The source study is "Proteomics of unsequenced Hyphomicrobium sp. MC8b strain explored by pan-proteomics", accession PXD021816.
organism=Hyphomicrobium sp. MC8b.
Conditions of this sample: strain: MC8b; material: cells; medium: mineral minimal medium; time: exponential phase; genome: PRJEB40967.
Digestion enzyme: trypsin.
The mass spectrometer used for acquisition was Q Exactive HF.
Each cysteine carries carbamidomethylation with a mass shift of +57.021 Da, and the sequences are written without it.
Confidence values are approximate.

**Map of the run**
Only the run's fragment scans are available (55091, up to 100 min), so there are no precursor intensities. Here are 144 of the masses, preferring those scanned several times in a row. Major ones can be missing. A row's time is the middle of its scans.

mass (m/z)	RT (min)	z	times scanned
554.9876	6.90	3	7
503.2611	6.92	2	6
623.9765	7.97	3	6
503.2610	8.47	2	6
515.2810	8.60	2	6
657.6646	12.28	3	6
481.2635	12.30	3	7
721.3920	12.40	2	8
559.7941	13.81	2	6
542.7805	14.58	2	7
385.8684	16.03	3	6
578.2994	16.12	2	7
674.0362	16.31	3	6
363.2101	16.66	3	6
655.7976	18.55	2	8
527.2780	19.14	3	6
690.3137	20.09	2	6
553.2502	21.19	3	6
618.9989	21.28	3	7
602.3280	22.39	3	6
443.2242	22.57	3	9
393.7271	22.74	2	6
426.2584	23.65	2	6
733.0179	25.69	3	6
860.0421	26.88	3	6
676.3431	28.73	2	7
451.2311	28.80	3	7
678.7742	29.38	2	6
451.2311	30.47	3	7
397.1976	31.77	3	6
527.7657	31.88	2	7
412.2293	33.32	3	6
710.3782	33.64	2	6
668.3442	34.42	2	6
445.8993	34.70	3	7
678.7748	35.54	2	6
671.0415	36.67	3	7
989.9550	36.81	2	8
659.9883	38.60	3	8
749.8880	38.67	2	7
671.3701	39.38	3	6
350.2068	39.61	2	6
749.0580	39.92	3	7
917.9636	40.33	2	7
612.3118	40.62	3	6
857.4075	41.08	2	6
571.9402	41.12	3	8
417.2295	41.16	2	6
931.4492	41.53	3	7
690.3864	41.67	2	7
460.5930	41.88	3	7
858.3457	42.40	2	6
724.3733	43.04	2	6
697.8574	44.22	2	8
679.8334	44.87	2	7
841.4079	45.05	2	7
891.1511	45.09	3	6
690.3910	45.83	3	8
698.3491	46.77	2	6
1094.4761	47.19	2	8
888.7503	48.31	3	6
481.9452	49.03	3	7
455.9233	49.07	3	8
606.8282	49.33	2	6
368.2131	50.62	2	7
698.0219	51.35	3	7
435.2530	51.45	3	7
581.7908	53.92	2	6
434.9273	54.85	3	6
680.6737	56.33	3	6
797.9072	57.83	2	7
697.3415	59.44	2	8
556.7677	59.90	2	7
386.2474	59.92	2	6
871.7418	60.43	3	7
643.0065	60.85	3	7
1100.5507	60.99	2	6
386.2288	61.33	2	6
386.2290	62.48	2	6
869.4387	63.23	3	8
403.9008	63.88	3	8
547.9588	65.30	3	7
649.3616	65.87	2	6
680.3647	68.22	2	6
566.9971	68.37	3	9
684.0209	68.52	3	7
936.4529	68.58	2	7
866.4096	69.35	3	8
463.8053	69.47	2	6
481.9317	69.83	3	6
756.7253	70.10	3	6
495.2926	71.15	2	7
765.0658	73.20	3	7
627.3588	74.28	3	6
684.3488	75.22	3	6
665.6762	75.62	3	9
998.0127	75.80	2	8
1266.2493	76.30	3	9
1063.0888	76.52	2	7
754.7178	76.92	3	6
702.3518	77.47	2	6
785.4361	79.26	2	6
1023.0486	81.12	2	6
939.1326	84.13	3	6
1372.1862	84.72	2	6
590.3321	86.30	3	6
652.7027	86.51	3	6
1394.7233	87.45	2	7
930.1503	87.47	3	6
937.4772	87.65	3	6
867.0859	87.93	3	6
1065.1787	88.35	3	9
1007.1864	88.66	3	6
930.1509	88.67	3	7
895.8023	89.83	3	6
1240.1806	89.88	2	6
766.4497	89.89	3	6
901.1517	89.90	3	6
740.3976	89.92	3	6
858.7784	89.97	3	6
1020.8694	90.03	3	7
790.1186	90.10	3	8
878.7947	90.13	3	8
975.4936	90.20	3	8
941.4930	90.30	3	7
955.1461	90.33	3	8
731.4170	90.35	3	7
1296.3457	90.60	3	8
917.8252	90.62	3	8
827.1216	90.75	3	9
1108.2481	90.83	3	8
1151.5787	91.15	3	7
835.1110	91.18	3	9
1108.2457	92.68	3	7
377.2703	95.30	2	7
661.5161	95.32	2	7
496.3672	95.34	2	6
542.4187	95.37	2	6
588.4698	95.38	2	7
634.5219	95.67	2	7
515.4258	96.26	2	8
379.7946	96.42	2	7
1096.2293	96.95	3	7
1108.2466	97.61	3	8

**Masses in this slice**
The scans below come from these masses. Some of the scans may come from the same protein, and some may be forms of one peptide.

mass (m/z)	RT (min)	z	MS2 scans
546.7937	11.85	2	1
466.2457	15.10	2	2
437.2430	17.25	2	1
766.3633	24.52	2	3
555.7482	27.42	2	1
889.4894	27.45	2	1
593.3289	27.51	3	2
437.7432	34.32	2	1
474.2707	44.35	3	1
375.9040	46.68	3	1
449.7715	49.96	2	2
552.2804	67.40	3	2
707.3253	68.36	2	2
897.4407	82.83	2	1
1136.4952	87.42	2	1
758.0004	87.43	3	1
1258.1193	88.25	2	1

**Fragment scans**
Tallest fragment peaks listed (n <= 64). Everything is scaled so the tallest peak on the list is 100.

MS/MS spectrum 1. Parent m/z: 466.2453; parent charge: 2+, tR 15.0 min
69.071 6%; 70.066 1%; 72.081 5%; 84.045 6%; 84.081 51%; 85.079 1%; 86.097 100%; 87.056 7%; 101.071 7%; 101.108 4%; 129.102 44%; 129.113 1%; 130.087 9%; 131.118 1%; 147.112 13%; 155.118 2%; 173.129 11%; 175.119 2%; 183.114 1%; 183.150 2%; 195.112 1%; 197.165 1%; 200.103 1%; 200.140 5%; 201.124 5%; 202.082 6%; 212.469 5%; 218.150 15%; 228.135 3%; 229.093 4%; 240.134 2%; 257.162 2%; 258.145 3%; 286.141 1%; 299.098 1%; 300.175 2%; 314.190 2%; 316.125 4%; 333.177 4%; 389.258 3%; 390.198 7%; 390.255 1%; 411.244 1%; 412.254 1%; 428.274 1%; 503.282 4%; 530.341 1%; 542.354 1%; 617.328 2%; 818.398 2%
Leading candidate: LSNNLGDAK
Chance of being right: 99%
Fragment assignments:
- immonium K-NH3, 84.081
- immonium L/I, 86.097
- immonium N, 87.056
- immonium K, 101.108
- y1-H2O, 129.102
- y1-NH3, 130.087
- y1, 147.112
- a2, 173.129
- b2-H2O, 183.114
- y2-H2O, 200.140
- b2, 201.124
- int(SN), 202.082
- y2, 218.150
- int(NL), 228.135
- int(NN), 229.093
- int(LGD), 286.141
- int(SNN), 316.125
- y3, 333.177
- y4, 390.198
- y5, 503.282
- y6, 617.328
- y8, 818.398

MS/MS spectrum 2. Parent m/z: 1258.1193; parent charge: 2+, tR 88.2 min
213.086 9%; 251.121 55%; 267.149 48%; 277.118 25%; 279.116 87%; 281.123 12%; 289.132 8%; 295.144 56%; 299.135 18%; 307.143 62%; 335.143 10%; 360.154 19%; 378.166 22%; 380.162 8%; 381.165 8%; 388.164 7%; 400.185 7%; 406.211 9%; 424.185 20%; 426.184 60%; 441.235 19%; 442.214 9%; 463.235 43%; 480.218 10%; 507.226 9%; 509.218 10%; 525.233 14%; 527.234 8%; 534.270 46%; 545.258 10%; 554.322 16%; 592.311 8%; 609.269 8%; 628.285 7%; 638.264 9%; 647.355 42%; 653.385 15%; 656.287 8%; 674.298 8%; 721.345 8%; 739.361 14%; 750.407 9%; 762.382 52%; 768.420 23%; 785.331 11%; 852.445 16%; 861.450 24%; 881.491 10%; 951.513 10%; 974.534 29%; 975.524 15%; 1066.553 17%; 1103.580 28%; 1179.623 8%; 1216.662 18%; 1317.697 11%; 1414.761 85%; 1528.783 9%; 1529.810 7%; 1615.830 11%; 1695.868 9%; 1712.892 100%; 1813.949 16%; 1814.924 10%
Leading candidate: no reliable match

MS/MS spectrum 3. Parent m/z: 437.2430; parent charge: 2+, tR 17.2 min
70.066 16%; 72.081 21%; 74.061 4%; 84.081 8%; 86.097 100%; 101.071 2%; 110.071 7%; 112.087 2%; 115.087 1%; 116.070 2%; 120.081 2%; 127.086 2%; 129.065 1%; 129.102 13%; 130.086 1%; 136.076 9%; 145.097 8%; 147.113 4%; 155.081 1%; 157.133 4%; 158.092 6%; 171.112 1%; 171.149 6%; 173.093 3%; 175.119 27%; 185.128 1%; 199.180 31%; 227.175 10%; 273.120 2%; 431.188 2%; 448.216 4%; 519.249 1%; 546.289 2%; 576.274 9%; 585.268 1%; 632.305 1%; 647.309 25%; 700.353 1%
Leading candidate: IIAGAGTDR
Chance of being right: 45%
Also possible: ILAGAGTDR, 45%
I/L variants: identical fragment masses.
Fragment assignments (first sequence):
- immonium T, 74.061
- immonium L/I, 86.097
- int(AG-CO), 101.071
- immonium R-NH3, 112.087
- int(AG), 129.065
- int(IA-CO), 157.133
- y1-NH3, 158.092
- y1, 175.119
- int(IA), 185.128
- a2, 199.180
- b2, 227.175
- y2-NH3, 273.120
- y4-NH3, 431.188
- y4, 448.216
- y5, 519.249
- y6, 576.274
- y7, 647.309

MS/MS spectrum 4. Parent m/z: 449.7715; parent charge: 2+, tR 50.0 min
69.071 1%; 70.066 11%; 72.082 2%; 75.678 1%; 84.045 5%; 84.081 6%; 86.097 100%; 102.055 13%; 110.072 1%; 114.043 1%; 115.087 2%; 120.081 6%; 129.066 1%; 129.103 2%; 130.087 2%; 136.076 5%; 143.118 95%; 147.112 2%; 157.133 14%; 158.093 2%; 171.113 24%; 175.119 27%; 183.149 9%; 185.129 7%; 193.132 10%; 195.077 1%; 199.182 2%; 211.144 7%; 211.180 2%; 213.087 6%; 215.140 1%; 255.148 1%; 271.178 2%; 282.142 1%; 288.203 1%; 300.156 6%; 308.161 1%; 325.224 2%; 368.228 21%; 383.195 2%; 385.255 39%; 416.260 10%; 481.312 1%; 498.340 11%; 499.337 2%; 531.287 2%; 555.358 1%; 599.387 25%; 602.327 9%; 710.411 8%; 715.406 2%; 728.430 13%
Leading candidate: GLETLPIR
Chance of being right: 99%
Fragment assignments:
- immonium P, 70.066
- immonium E-H2O, 84.045
- immonium L/I, 86.097
- immonium E, 102.055
- a2, 143.118
- y1-NH3, 158.093
- b2, 171.113
- y1, 175.119
- int(LP-CO), 183.149
- int(LP), 211.144
- int(TL), 215.140
- y2-NH3, 271.178
- b3-H2O, 282.142
- y2, 288.203
- b3, 300.156
- y3-NH3, 368.228
- b4-H2O, 383.195
- y3, 385.255
- y4-NH3, 481.312
- y4, 498.340
- y5, 599.387
- y6, 728.430

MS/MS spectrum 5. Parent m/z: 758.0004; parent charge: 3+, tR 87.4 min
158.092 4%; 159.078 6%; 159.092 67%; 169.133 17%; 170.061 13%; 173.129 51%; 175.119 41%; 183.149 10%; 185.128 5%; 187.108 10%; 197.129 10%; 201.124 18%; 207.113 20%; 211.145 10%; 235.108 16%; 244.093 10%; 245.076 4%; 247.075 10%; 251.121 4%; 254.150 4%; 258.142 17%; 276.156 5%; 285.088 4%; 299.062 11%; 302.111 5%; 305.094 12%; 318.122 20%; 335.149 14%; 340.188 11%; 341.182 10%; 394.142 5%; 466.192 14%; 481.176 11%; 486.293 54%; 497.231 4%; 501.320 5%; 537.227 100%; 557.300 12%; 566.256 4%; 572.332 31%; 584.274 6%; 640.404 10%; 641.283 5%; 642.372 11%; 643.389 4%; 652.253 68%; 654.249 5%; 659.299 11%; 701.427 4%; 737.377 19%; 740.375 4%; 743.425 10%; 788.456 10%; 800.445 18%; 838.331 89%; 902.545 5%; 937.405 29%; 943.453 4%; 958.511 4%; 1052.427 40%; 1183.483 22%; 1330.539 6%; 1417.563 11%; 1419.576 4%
Leading candidate: SIGADASGPVSFMDVWDAMCR
Chance of being right: 99%
Fragment assignments:
- y1-NH3, 158.092
- int(AS), 159.078
- immonium W, 159.092
- int(PV-CO), 169.133
- a2, 173.129
- y1, 175.119
- int(VS), 187.108
- int(PV), 197.129
- b2, 201.124
- int(SF-CO), 207.113
- int(SF), 235.108
- int(GAD), 244.093
- int(MD), 247.075
- int(GPV), 254.150
- b3, 258.142
- int(WD), 302.111
- y2-NH3, 318.122
- y2, 335.149
- int(SGPV), 341.182
- int(FMD), 394.142
- y3, 466.192
- int(SFMD), 481.176
- b6-H2O, 497.231
- y4, 537.227
- b7-H2O, 584.274
- b8-H2O, 641.283
- y5, 652.253
- b8, 659.299
- y6, 838.331
- y7, 937.405
- y8, 1052.427
- y9, 1183.483
- y10, 1330.539
- y11, 1417.563

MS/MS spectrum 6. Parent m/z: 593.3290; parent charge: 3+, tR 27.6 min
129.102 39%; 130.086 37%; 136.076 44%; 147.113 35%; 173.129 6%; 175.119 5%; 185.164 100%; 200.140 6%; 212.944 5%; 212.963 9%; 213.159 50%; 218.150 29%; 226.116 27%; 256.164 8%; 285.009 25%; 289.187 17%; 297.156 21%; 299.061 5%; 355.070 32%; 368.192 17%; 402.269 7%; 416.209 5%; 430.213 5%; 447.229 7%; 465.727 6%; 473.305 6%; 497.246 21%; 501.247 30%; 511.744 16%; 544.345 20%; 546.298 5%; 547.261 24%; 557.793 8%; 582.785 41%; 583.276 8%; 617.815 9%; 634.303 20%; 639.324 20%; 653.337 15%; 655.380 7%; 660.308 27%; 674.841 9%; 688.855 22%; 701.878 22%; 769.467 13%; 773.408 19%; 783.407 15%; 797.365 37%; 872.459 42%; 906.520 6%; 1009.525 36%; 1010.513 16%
Leading candidate: VIYPGRADHPQAALAAK
Chance of being right: 99%
Fragment assignments:
- y1-H2O, 129.102
- y1-NH3, 130.086
- immonium Y, 136.076
- y1, 147.113
- a2, 185.164
- y2-H2O, 200.140
- b2, 213.159
- y2, 218.150
- int(PQ), 226.116
- int(AAL), 256.164
- y3, 289.187
- int(PQA), 297.156
- int(PQAA), 368.192
- y4, 402.269
- y5, 473.305
- int(PGRAD), 497.246
- y6, 544.345
- b11^2+, 617.815
- int(PGRADH), 634.303
- b12^2+, 653.337
- y7-NH3, 655.380
- b13^2+, 688.855
- y14^2+, 701.878
- y8, 769.467
- y15^2+, 783.407
- b8, 872.459
- y9, 906.520
- b9, 1009.525

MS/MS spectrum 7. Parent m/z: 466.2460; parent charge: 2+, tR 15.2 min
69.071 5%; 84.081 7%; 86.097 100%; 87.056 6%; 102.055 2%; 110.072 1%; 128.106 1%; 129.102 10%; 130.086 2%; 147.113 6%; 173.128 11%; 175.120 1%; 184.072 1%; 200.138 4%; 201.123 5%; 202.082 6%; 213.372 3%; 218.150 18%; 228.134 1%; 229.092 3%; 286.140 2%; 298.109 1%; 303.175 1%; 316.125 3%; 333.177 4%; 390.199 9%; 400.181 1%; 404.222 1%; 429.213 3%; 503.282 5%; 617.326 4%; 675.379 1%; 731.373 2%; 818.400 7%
The same precursor as scan 1 and at about the same time. Recurring here: that scan's b2, y1, y2, y3, y4, y5, y6 and y8.
Leading candidate: LSNNLGDAK
Chance of being right: 99%
Fragment assignments:
- immonium K-NH3, 84.081
- immonium L/I, 86.097
- immonium N, 87.056
- y1-H2O, 129.102
- y1-NH3, 130.086
- y1, 147.113
- a2, 173.128
- int(SN-H2O), 184.072
- y2-H2O, 200.138
- b2, 201.123
- int(SN), 202.082
- y2, 218.150
- int(NL), 228.134
- int(NN), 229.092
- int(LGD), 286.140
- int(SNN), 316.125
- y3, 333.177
- y4, 390.199
- int(NLGD), 400.181
- b4, 429.213
- y5, 503.282
- y6, 617.326
- y7, 731.373
- y8, 818.400

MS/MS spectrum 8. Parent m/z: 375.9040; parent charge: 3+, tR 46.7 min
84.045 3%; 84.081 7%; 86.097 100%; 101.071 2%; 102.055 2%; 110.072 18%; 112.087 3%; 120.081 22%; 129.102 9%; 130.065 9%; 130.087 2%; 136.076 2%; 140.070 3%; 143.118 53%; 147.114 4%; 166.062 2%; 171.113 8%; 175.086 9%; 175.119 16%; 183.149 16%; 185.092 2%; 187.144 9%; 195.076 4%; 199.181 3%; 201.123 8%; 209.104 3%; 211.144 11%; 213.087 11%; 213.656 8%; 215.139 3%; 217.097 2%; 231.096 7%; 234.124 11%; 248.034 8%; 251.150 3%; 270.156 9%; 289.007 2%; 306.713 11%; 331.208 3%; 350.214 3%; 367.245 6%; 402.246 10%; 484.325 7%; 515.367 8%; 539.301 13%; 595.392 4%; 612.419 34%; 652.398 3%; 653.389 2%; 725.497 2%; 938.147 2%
Relative to scan 4, the neutral mass is about 227.16 Da heavier. The peaks in common include scan 4's b2. Shifted by that mass: scan 4's y2 to 515.367 (y4 here), y3 to 612.419 (y5 here), y4 to 725.497 (y6 here).
Leading candidate: GLETLPIRVK
Chance of being right: 80%
Fragment assignments:
- immonium E-H2O, 84.045
- immonium K-NH3, 84.081
- immonium L/I, 86.097
- immonium E, 102.055
- immonium R-NH3, 112.087
- y1-H2O, 129.102
- y1-NH3, 130.087
- a2, 143.118
- y1, 147.114
- b2, 171.113
- int(LP-CO), 183.149
- int(TL-CO), 187.144
- int(LP), 211.144
- int(ET-H2O), 213.087
- int(TL), 215.139
- int(ET), 231.096
- y5^2+, 306.713
- int(PIR), 367.245
- y4, 515.367
- y5-NH3, 595.392
- y5, 612.419
- y6, 725.497

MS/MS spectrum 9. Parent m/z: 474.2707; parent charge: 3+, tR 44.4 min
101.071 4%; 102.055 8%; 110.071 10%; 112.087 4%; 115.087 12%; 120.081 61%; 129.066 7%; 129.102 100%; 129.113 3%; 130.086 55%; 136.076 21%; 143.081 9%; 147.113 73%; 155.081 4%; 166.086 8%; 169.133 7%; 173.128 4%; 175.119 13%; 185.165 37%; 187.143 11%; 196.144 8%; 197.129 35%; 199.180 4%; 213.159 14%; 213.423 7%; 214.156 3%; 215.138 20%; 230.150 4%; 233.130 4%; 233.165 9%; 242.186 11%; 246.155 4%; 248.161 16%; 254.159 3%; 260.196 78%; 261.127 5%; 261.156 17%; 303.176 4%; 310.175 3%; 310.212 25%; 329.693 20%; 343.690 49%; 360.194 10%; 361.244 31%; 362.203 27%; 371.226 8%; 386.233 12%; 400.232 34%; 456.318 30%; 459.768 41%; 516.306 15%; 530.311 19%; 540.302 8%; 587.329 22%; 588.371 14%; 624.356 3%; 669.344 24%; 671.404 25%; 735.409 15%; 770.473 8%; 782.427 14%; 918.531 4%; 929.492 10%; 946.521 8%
Leading candidate: RRPFEIFINTK
Chance of being right: 90%
Fragment assignments:
- immonium E, 102.055
- immonium R-NH3, 112.087
- immonium F, 120.081
- y1-H2O, 129.102
- a1, 129.113
- y1-NH3, 130.086
- y1, 147.113
- y2-H2O, 230.150
- y2, 248.161
- b5^2+, 343.690
- y3, 362.203
- b6^2+, 400.232
- b8^2+, 530.311
- b4-NH3, 540.302
- b9^2+, 587.329
- b5-NH3, 669.344
- b6-NH3, 782.427
- a7, 918.531
- b7-NH3, 929.492
- b7, 946.521

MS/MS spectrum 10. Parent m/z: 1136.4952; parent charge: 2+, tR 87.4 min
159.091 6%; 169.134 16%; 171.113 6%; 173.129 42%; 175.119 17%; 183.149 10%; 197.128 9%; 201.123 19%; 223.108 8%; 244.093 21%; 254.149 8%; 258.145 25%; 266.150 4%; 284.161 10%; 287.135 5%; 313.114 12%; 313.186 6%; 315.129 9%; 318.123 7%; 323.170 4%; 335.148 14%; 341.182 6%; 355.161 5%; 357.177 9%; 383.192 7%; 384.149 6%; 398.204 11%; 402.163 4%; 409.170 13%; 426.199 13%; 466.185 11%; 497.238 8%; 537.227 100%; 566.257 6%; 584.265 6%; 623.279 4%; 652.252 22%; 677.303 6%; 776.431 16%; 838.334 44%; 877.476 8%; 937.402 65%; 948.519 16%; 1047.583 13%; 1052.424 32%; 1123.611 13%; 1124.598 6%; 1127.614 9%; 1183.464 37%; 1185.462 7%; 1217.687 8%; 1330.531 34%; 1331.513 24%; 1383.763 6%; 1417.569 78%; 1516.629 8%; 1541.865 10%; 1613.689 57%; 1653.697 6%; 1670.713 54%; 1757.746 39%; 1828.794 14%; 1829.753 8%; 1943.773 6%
Same neutral mass as scan 5, in a different charge state and at about the same time. Recurring here: that scan's y4, y5, y6, y7, y8, y9, y10 and y11.
Leading candidate: SIGADASGPVSFMDVWDAMCR
Chance of being right: 99%
Fragment assignments:
- immonium W, 159.091
- int(PV-CO), 169.134
- int(IG), 171.113
- a2, 173.129
- y1, 175.119
- int(PV), 197.128
- b2, 201.123
- int(GAD), 244.093
- int(GPV), 254.149
- b3, 258.145
- int(PVS-H2O), 266.150
- int(PVS), 284.161
- int(GADA), 315.129
- y2-NH3, 318.123
- y2, 335.148
- int(SGPV), 341.182
- int(IGAD), 357.177
- b5-H2O, 426.199
- y3, 466.185
- b6-H2O, 497.238
- y4, 537.227
- b7-H2O, 584.265
- y5, 652.252
- y6, 838.334
- y7, 937.402
- y8, 1052.424
- y9, 1183.464
- y10, 1330.531
- y11, 1417.569
- y12, 1516.629
- y13, 1613.689
- y14-NH3, 1653.697
- y14, 1670.713
- y15, 1757.746
- y16, 1828.794

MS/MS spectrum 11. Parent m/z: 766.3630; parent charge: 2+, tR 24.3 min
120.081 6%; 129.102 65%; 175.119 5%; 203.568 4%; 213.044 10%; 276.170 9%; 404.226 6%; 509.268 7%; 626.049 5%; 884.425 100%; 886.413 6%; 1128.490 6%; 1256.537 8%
Leading candidate: FKQEDP[Oxidation]GFQYTR
Chance of being right: 30%
Fragment assignments:
- immonium F, 120.081
- y1, 175.119
- b2, 276.170
- b3, 404.226
- y7, 884.425
- y9, 1128.490
- b10, 1256.537

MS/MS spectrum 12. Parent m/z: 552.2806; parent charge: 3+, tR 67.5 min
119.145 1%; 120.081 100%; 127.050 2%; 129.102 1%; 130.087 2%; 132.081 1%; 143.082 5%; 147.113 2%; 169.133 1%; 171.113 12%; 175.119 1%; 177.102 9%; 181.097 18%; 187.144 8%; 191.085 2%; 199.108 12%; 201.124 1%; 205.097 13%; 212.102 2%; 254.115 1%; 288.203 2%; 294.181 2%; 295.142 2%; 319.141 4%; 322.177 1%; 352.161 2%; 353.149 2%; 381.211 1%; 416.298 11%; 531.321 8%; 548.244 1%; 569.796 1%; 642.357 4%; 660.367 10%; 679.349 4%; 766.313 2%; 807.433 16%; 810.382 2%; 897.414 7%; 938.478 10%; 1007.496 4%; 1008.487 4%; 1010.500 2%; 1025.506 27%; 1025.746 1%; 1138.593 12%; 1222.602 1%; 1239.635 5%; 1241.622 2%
Leading candidate: FGNPTISMFEDRLK
Chance of being right: 99%
Fragment assignments:
- immonium F, 120.081
- y1-H2O, 129.102
- y1-NH3, 130.087
- y1, 147.113
- int(PT-CO), 171.113
- a2, 177.102
- int(PT-H2O), 181.097
- int(PT), 199.108
- int(IS), 201.124
- b2, 205.097
- int(NP), 212.102
- b3, 319.141
- y5-NH3^2+, 322.177
- y3, 416.298
- y4, 531.321
- int(FEDR), 548.244
- y9^2+, 569.796
- y5-H2O, 642.357
- y5, 660.367
- y6, 807.433
- y7, 938.478
- y8-H2O, 1007.496
- y8-NH3, 1008.487
- y8, 1025.506
- y9, 1138.593
- y10-NH3, 1222.602
- y10, 1239.635

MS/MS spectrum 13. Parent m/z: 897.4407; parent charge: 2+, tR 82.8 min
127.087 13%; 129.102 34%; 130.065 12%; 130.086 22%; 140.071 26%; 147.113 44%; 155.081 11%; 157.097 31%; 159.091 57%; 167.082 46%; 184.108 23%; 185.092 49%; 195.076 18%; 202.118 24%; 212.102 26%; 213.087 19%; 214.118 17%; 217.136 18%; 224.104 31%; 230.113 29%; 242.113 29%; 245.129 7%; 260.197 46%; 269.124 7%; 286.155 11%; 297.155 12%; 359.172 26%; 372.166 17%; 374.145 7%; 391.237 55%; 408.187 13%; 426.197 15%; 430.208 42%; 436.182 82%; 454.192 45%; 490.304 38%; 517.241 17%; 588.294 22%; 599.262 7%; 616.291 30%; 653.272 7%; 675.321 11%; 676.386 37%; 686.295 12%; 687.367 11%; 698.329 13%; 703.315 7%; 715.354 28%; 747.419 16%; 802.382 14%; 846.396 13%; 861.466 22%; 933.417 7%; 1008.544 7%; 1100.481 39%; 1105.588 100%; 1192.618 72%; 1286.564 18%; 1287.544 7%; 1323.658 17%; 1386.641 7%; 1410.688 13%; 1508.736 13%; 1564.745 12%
Leading candidate: QTGPSMSPFNAWVMLK
Chance of being right: 99%
Fragment assignments:
- int(GP-CO), 127.087
- y1-H2O, 129.102
- y1-NH3, 130.086
- y1, 147.113
- int(GP), 155.081
- int(PS-CO), 157.097
- immonium W, 159.091
- int(PS-H2O), 167.082
- int(PS), 185.092
- a2, 202.118
- b2-H2O, 212.102
- b2-NH3, 213.087
- int(PF-CO), 217.136
- int(GPS-H2O), 224.104
- b2, 230.113
- int(GPS), 242.113
- int(PF), 245.129
- y2, 260.197
- b3-H2O, 269.124
- int(WV), 286.155
- int(PFN), 359.172
- int(NAW), 372.166
- y3, 391.237
- int(PFNA), 430.208
- b5-NH3, 454.192
- y4, 490.304
- y10-NH3^2+, 588.294
- int(PFNAW), 616.291
- y5, 676.386
- int(PFNAWV), 715.354
- y6, 747.419
- y7, 861.466
- b9, 933.417
- b11-H2O, 1100.481
- y9, 1105.588
- y10, 1192.618
- b12-H2O, 1286.564
- b12-NH3, 1287.544
- y11, 1323.658
- y12, 1410.688

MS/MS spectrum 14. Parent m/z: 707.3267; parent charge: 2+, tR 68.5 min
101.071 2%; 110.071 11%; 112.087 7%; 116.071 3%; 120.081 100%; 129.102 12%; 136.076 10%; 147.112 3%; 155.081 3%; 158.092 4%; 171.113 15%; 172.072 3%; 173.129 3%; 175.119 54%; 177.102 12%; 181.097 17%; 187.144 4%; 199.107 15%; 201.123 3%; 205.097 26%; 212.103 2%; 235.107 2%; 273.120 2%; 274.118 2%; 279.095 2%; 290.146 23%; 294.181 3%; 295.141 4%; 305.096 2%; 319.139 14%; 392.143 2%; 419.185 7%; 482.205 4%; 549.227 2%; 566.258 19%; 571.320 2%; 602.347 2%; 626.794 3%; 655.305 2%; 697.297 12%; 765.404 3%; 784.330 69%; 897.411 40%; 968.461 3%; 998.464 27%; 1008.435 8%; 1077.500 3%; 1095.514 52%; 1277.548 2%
Compared with scan 12, the neutral mass is about 241.18 Da lighter. Shared peaks include that scan's b2 and b3. Moved by the same mass: that scan's y3 to 175.119 (y1 here), y4 to 290.146 (y2 here), y5 to 419.185 (y3 here), y6 to 566.258 (y4 here), y7 to 697.297 (y5 here).
Leading candidate: FGNPTISMFEDR
Chance of being right: 99%
Fragment assignments:
- immonium R-NH3, 112.087
- immonium F, 120.081
- y1-NH3, 158.092
- int(PT-CO), 171.113
- int(GN), 172.072
- int(IS-CO), 173.129
- y1, 175.119
- a2, 177.102
- int(PT-H2O), 181.097
- int(PT), 199.107
- int(IS), 201.123
- b2, 205.097
- int(NP), 212.103
- y2-NH3, 273.120
- y2, 290.146
- b3, 319.139
- int(FED), 392.143
- y3, 419.185
- y4-NH3, 549.227
- y4, 566.258
- y5, 697.297
- y6, 784.330
- y7, 897.411
- y8, 998.464
- y9-H2O, 1077.500
- y9, 1095.514

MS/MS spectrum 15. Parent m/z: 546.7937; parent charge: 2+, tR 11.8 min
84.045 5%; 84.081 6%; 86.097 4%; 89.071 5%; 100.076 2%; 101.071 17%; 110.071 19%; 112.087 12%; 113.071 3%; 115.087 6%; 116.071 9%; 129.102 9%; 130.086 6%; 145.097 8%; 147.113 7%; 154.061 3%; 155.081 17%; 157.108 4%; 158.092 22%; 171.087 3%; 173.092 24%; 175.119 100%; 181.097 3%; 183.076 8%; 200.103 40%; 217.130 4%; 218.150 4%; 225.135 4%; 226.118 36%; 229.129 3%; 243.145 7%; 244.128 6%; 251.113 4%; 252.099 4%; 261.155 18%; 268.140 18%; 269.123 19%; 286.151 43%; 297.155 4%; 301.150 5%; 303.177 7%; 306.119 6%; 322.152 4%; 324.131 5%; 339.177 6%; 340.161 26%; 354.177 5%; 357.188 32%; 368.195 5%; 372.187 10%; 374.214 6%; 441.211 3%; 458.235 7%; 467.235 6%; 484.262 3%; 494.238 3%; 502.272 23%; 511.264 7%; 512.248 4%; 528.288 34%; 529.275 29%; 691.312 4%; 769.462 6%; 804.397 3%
Against scan 6, this peptide measures about 685.39 Da lighter. Recurring here: scan 6's y1, y2 and y8. Shifted by that mass: scan 6's b9 to 324.131 (b3 here).
Leading candidate: ADHPQAALAAK
Chance of being right: 90%
Fragment assignments:
- immonium Q-NH3, 84.045
- immonium K-NH3, 84.081
- immonium L/I, 86.097
- immonium Q, 101.071
- immonium H, 110.071
- y1-H2O, 129.102
- y1-NH3, 130.086
- y1, 147.113
- y2, 218.150
- b3-H2O, 306.119
- b3, 324.131
- y10-H2O^2+, 502.272
- b7, 691.312
- y8, 769.462
- b8, 804.397

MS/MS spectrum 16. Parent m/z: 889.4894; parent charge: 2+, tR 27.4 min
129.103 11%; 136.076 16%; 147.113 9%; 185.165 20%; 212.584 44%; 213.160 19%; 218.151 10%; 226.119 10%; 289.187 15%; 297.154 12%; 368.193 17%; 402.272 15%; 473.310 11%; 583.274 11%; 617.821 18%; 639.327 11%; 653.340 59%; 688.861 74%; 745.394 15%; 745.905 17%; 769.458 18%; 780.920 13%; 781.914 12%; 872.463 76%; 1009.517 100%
The same neutral mass as scan 6, in a different charge state and at about the same time. The peaks in common include that scan's b12^2+, b13^2+, y1, y2, y3, y4, y5 and y8.
Leading candidate: VIYPGRADHPQAALAAK
Chance of being right: 99%
Fragment assignments:
- y1-H2O, 129.103
- immonium Y, 136.076
- y1, 147.113
- a2, 185.165
- b2, 213.160
- y2, 218.151
- int(PQ), 226.119
- y3, 289.187
- int(PQA), 297.154
- int(PQAA), 368.193
- y4, 402.272
- y5, 473.310
- b11^2+, 617.821
- b12^2+, 653.340
- b13^2+, 688.861
- b14^2+, 745.394
- y8, 769.458
- b15^2+, 780.920
- b8, 872.463
- b9, 1009.517

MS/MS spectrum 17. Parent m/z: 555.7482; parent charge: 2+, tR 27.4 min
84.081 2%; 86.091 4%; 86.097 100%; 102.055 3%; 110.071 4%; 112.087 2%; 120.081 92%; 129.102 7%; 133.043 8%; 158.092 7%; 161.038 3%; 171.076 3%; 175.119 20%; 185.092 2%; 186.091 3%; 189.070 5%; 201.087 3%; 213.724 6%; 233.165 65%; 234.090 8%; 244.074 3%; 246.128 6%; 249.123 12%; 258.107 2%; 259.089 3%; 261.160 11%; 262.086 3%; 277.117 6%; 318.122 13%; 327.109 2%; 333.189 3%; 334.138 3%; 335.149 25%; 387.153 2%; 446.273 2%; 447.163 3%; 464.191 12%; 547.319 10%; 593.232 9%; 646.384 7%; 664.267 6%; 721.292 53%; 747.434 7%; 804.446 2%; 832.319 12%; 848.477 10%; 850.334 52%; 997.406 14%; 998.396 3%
Leading candidate: IFEGAEECR
Chance of being right: 99%
Fragment assignments:
- immonium L/I, 86.097
- immonium E, 102.055
- immonium R-NH3, 112.087
- immonium F, 120.081
- immonium C(cam), 133.043
- y1-NH3, 158.092
- y1, 175.119
- int(AE), 201.087
- a2, 233.165
- int(FE-CO), 249.123
- int(EGA), 258.107
- b2, 261.160
- int(FE), 277.117
- y2-NH3, 318.122
- int(FEG), 334.138
- y2, 335.149
- int(EGAE), 387.153
- y3-NH3, 447.163
- y3, 464.191
- y4, 593.232
- y5, 664.267
- y6, 721.292
- y7-H2O, 832.319
- y7, 850.334
- y8, 997.406

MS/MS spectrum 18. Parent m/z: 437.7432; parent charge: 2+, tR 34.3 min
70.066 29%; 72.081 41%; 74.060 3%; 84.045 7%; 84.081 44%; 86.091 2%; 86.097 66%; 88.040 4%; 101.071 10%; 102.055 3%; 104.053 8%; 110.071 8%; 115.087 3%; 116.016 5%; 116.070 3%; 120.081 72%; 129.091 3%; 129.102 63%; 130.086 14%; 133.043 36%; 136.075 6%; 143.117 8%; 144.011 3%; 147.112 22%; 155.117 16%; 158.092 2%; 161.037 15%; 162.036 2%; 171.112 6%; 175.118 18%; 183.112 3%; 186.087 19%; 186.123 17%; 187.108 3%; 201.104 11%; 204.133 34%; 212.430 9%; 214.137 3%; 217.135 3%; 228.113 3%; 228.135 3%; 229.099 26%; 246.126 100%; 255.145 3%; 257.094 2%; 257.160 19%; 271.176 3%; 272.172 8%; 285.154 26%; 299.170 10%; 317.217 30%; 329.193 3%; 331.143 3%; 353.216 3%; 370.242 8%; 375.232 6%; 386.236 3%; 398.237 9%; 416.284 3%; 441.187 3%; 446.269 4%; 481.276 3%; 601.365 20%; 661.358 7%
Leading candidate: CLGGAVLGK
Chance of being right: 99%
Fragment assignments:
- immonium V, 72.081
- immonium K-NH3, 84.081
- immonium L/I, 86.097
- y1-H2O, 129.102
- y1-NH3, 130.086
- a1, 133.043
- int(LG-CO), 143.117
- y1, 147.112
- int(LG), 171.112
- int(GGA), 186.087
- y2-H2O, 186.123
- y2-NH3, 187.108
- y2, 204.133
- int(LGG), 228.135
- a2, 246.126
- int(GGAV), 285.154
- int(LGGA), 299.170
- y3, 317.217
- b3, 331.143
- y4, 416.284
- b5-H2O, 441.187
- y7, 601.365

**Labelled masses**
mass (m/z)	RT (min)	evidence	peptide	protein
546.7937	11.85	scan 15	ADHPQAALAAK	metZ
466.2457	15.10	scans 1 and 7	LSNNLGDAK	metZ
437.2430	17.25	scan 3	IIAGAGTDR (I or L uncertain)	Vitamin B12-dependent ribonucleotide reductase (A0A1I7NQ34)
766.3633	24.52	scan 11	FKQEDP[Oxidation]GFQYTR (only a guess)	metZ, if the peptide is right
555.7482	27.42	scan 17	IFEGAEECR	metZ
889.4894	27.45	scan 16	VIYPGRADHPQAALAAK	metZ
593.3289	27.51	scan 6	VIYPGRADHPQAALAAK	metZ
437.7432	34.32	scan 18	CLGGAVLGK	metZ
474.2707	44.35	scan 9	RRPFEIFINTK	Vitamin B12-dependent ribonucleotide reductase (A0A1I7NQ34)
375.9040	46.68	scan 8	GLETLPIRVK (uncertain)	metZ, if the peptide is right
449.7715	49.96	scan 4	GLETLPIR	metZ
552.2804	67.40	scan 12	FGNPTISMFEDRLK	metZ
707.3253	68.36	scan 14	FGNPTISMFEDR	metZ
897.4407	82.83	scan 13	QTGPSMSPFNAWVMLK	metZ
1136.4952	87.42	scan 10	SIGADASGPVSFMDVWDAMCR	Vitamin B12-dependent ribonucleotide reductase (A0A1I7NQ34)
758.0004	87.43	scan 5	SIGADASGPVSFMDVWDAMCR	Vitamin B12-dependent ribonucleotide reductase (A0A1I7NQ34)
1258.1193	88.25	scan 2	unknown	-

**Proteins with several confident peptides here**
- Scans 1, 4, 6, 7, 12, 13, 14, 15, 16, 17 and 18: 9 peptides of O-succinylhomoserine sulfhydrylase (metZ, A0A1I7MTH9, Hyphomicrobium facile). These scans cover residues 67-89, 224-232, 246-269, 293-309 and 341-349 of its 403 residues. Scans 8 and 11 may belong here too.
- Scans 3, 5, 9 and 10: 3 peptides of Vitamin B12-dependent ribonucleotide reductase (SAMN04488557_2751, A0A1I7NQ34, Hyphomicrobium facile). These scans cover residues 76-84, 137-157 and 650-660 of its 804 residues.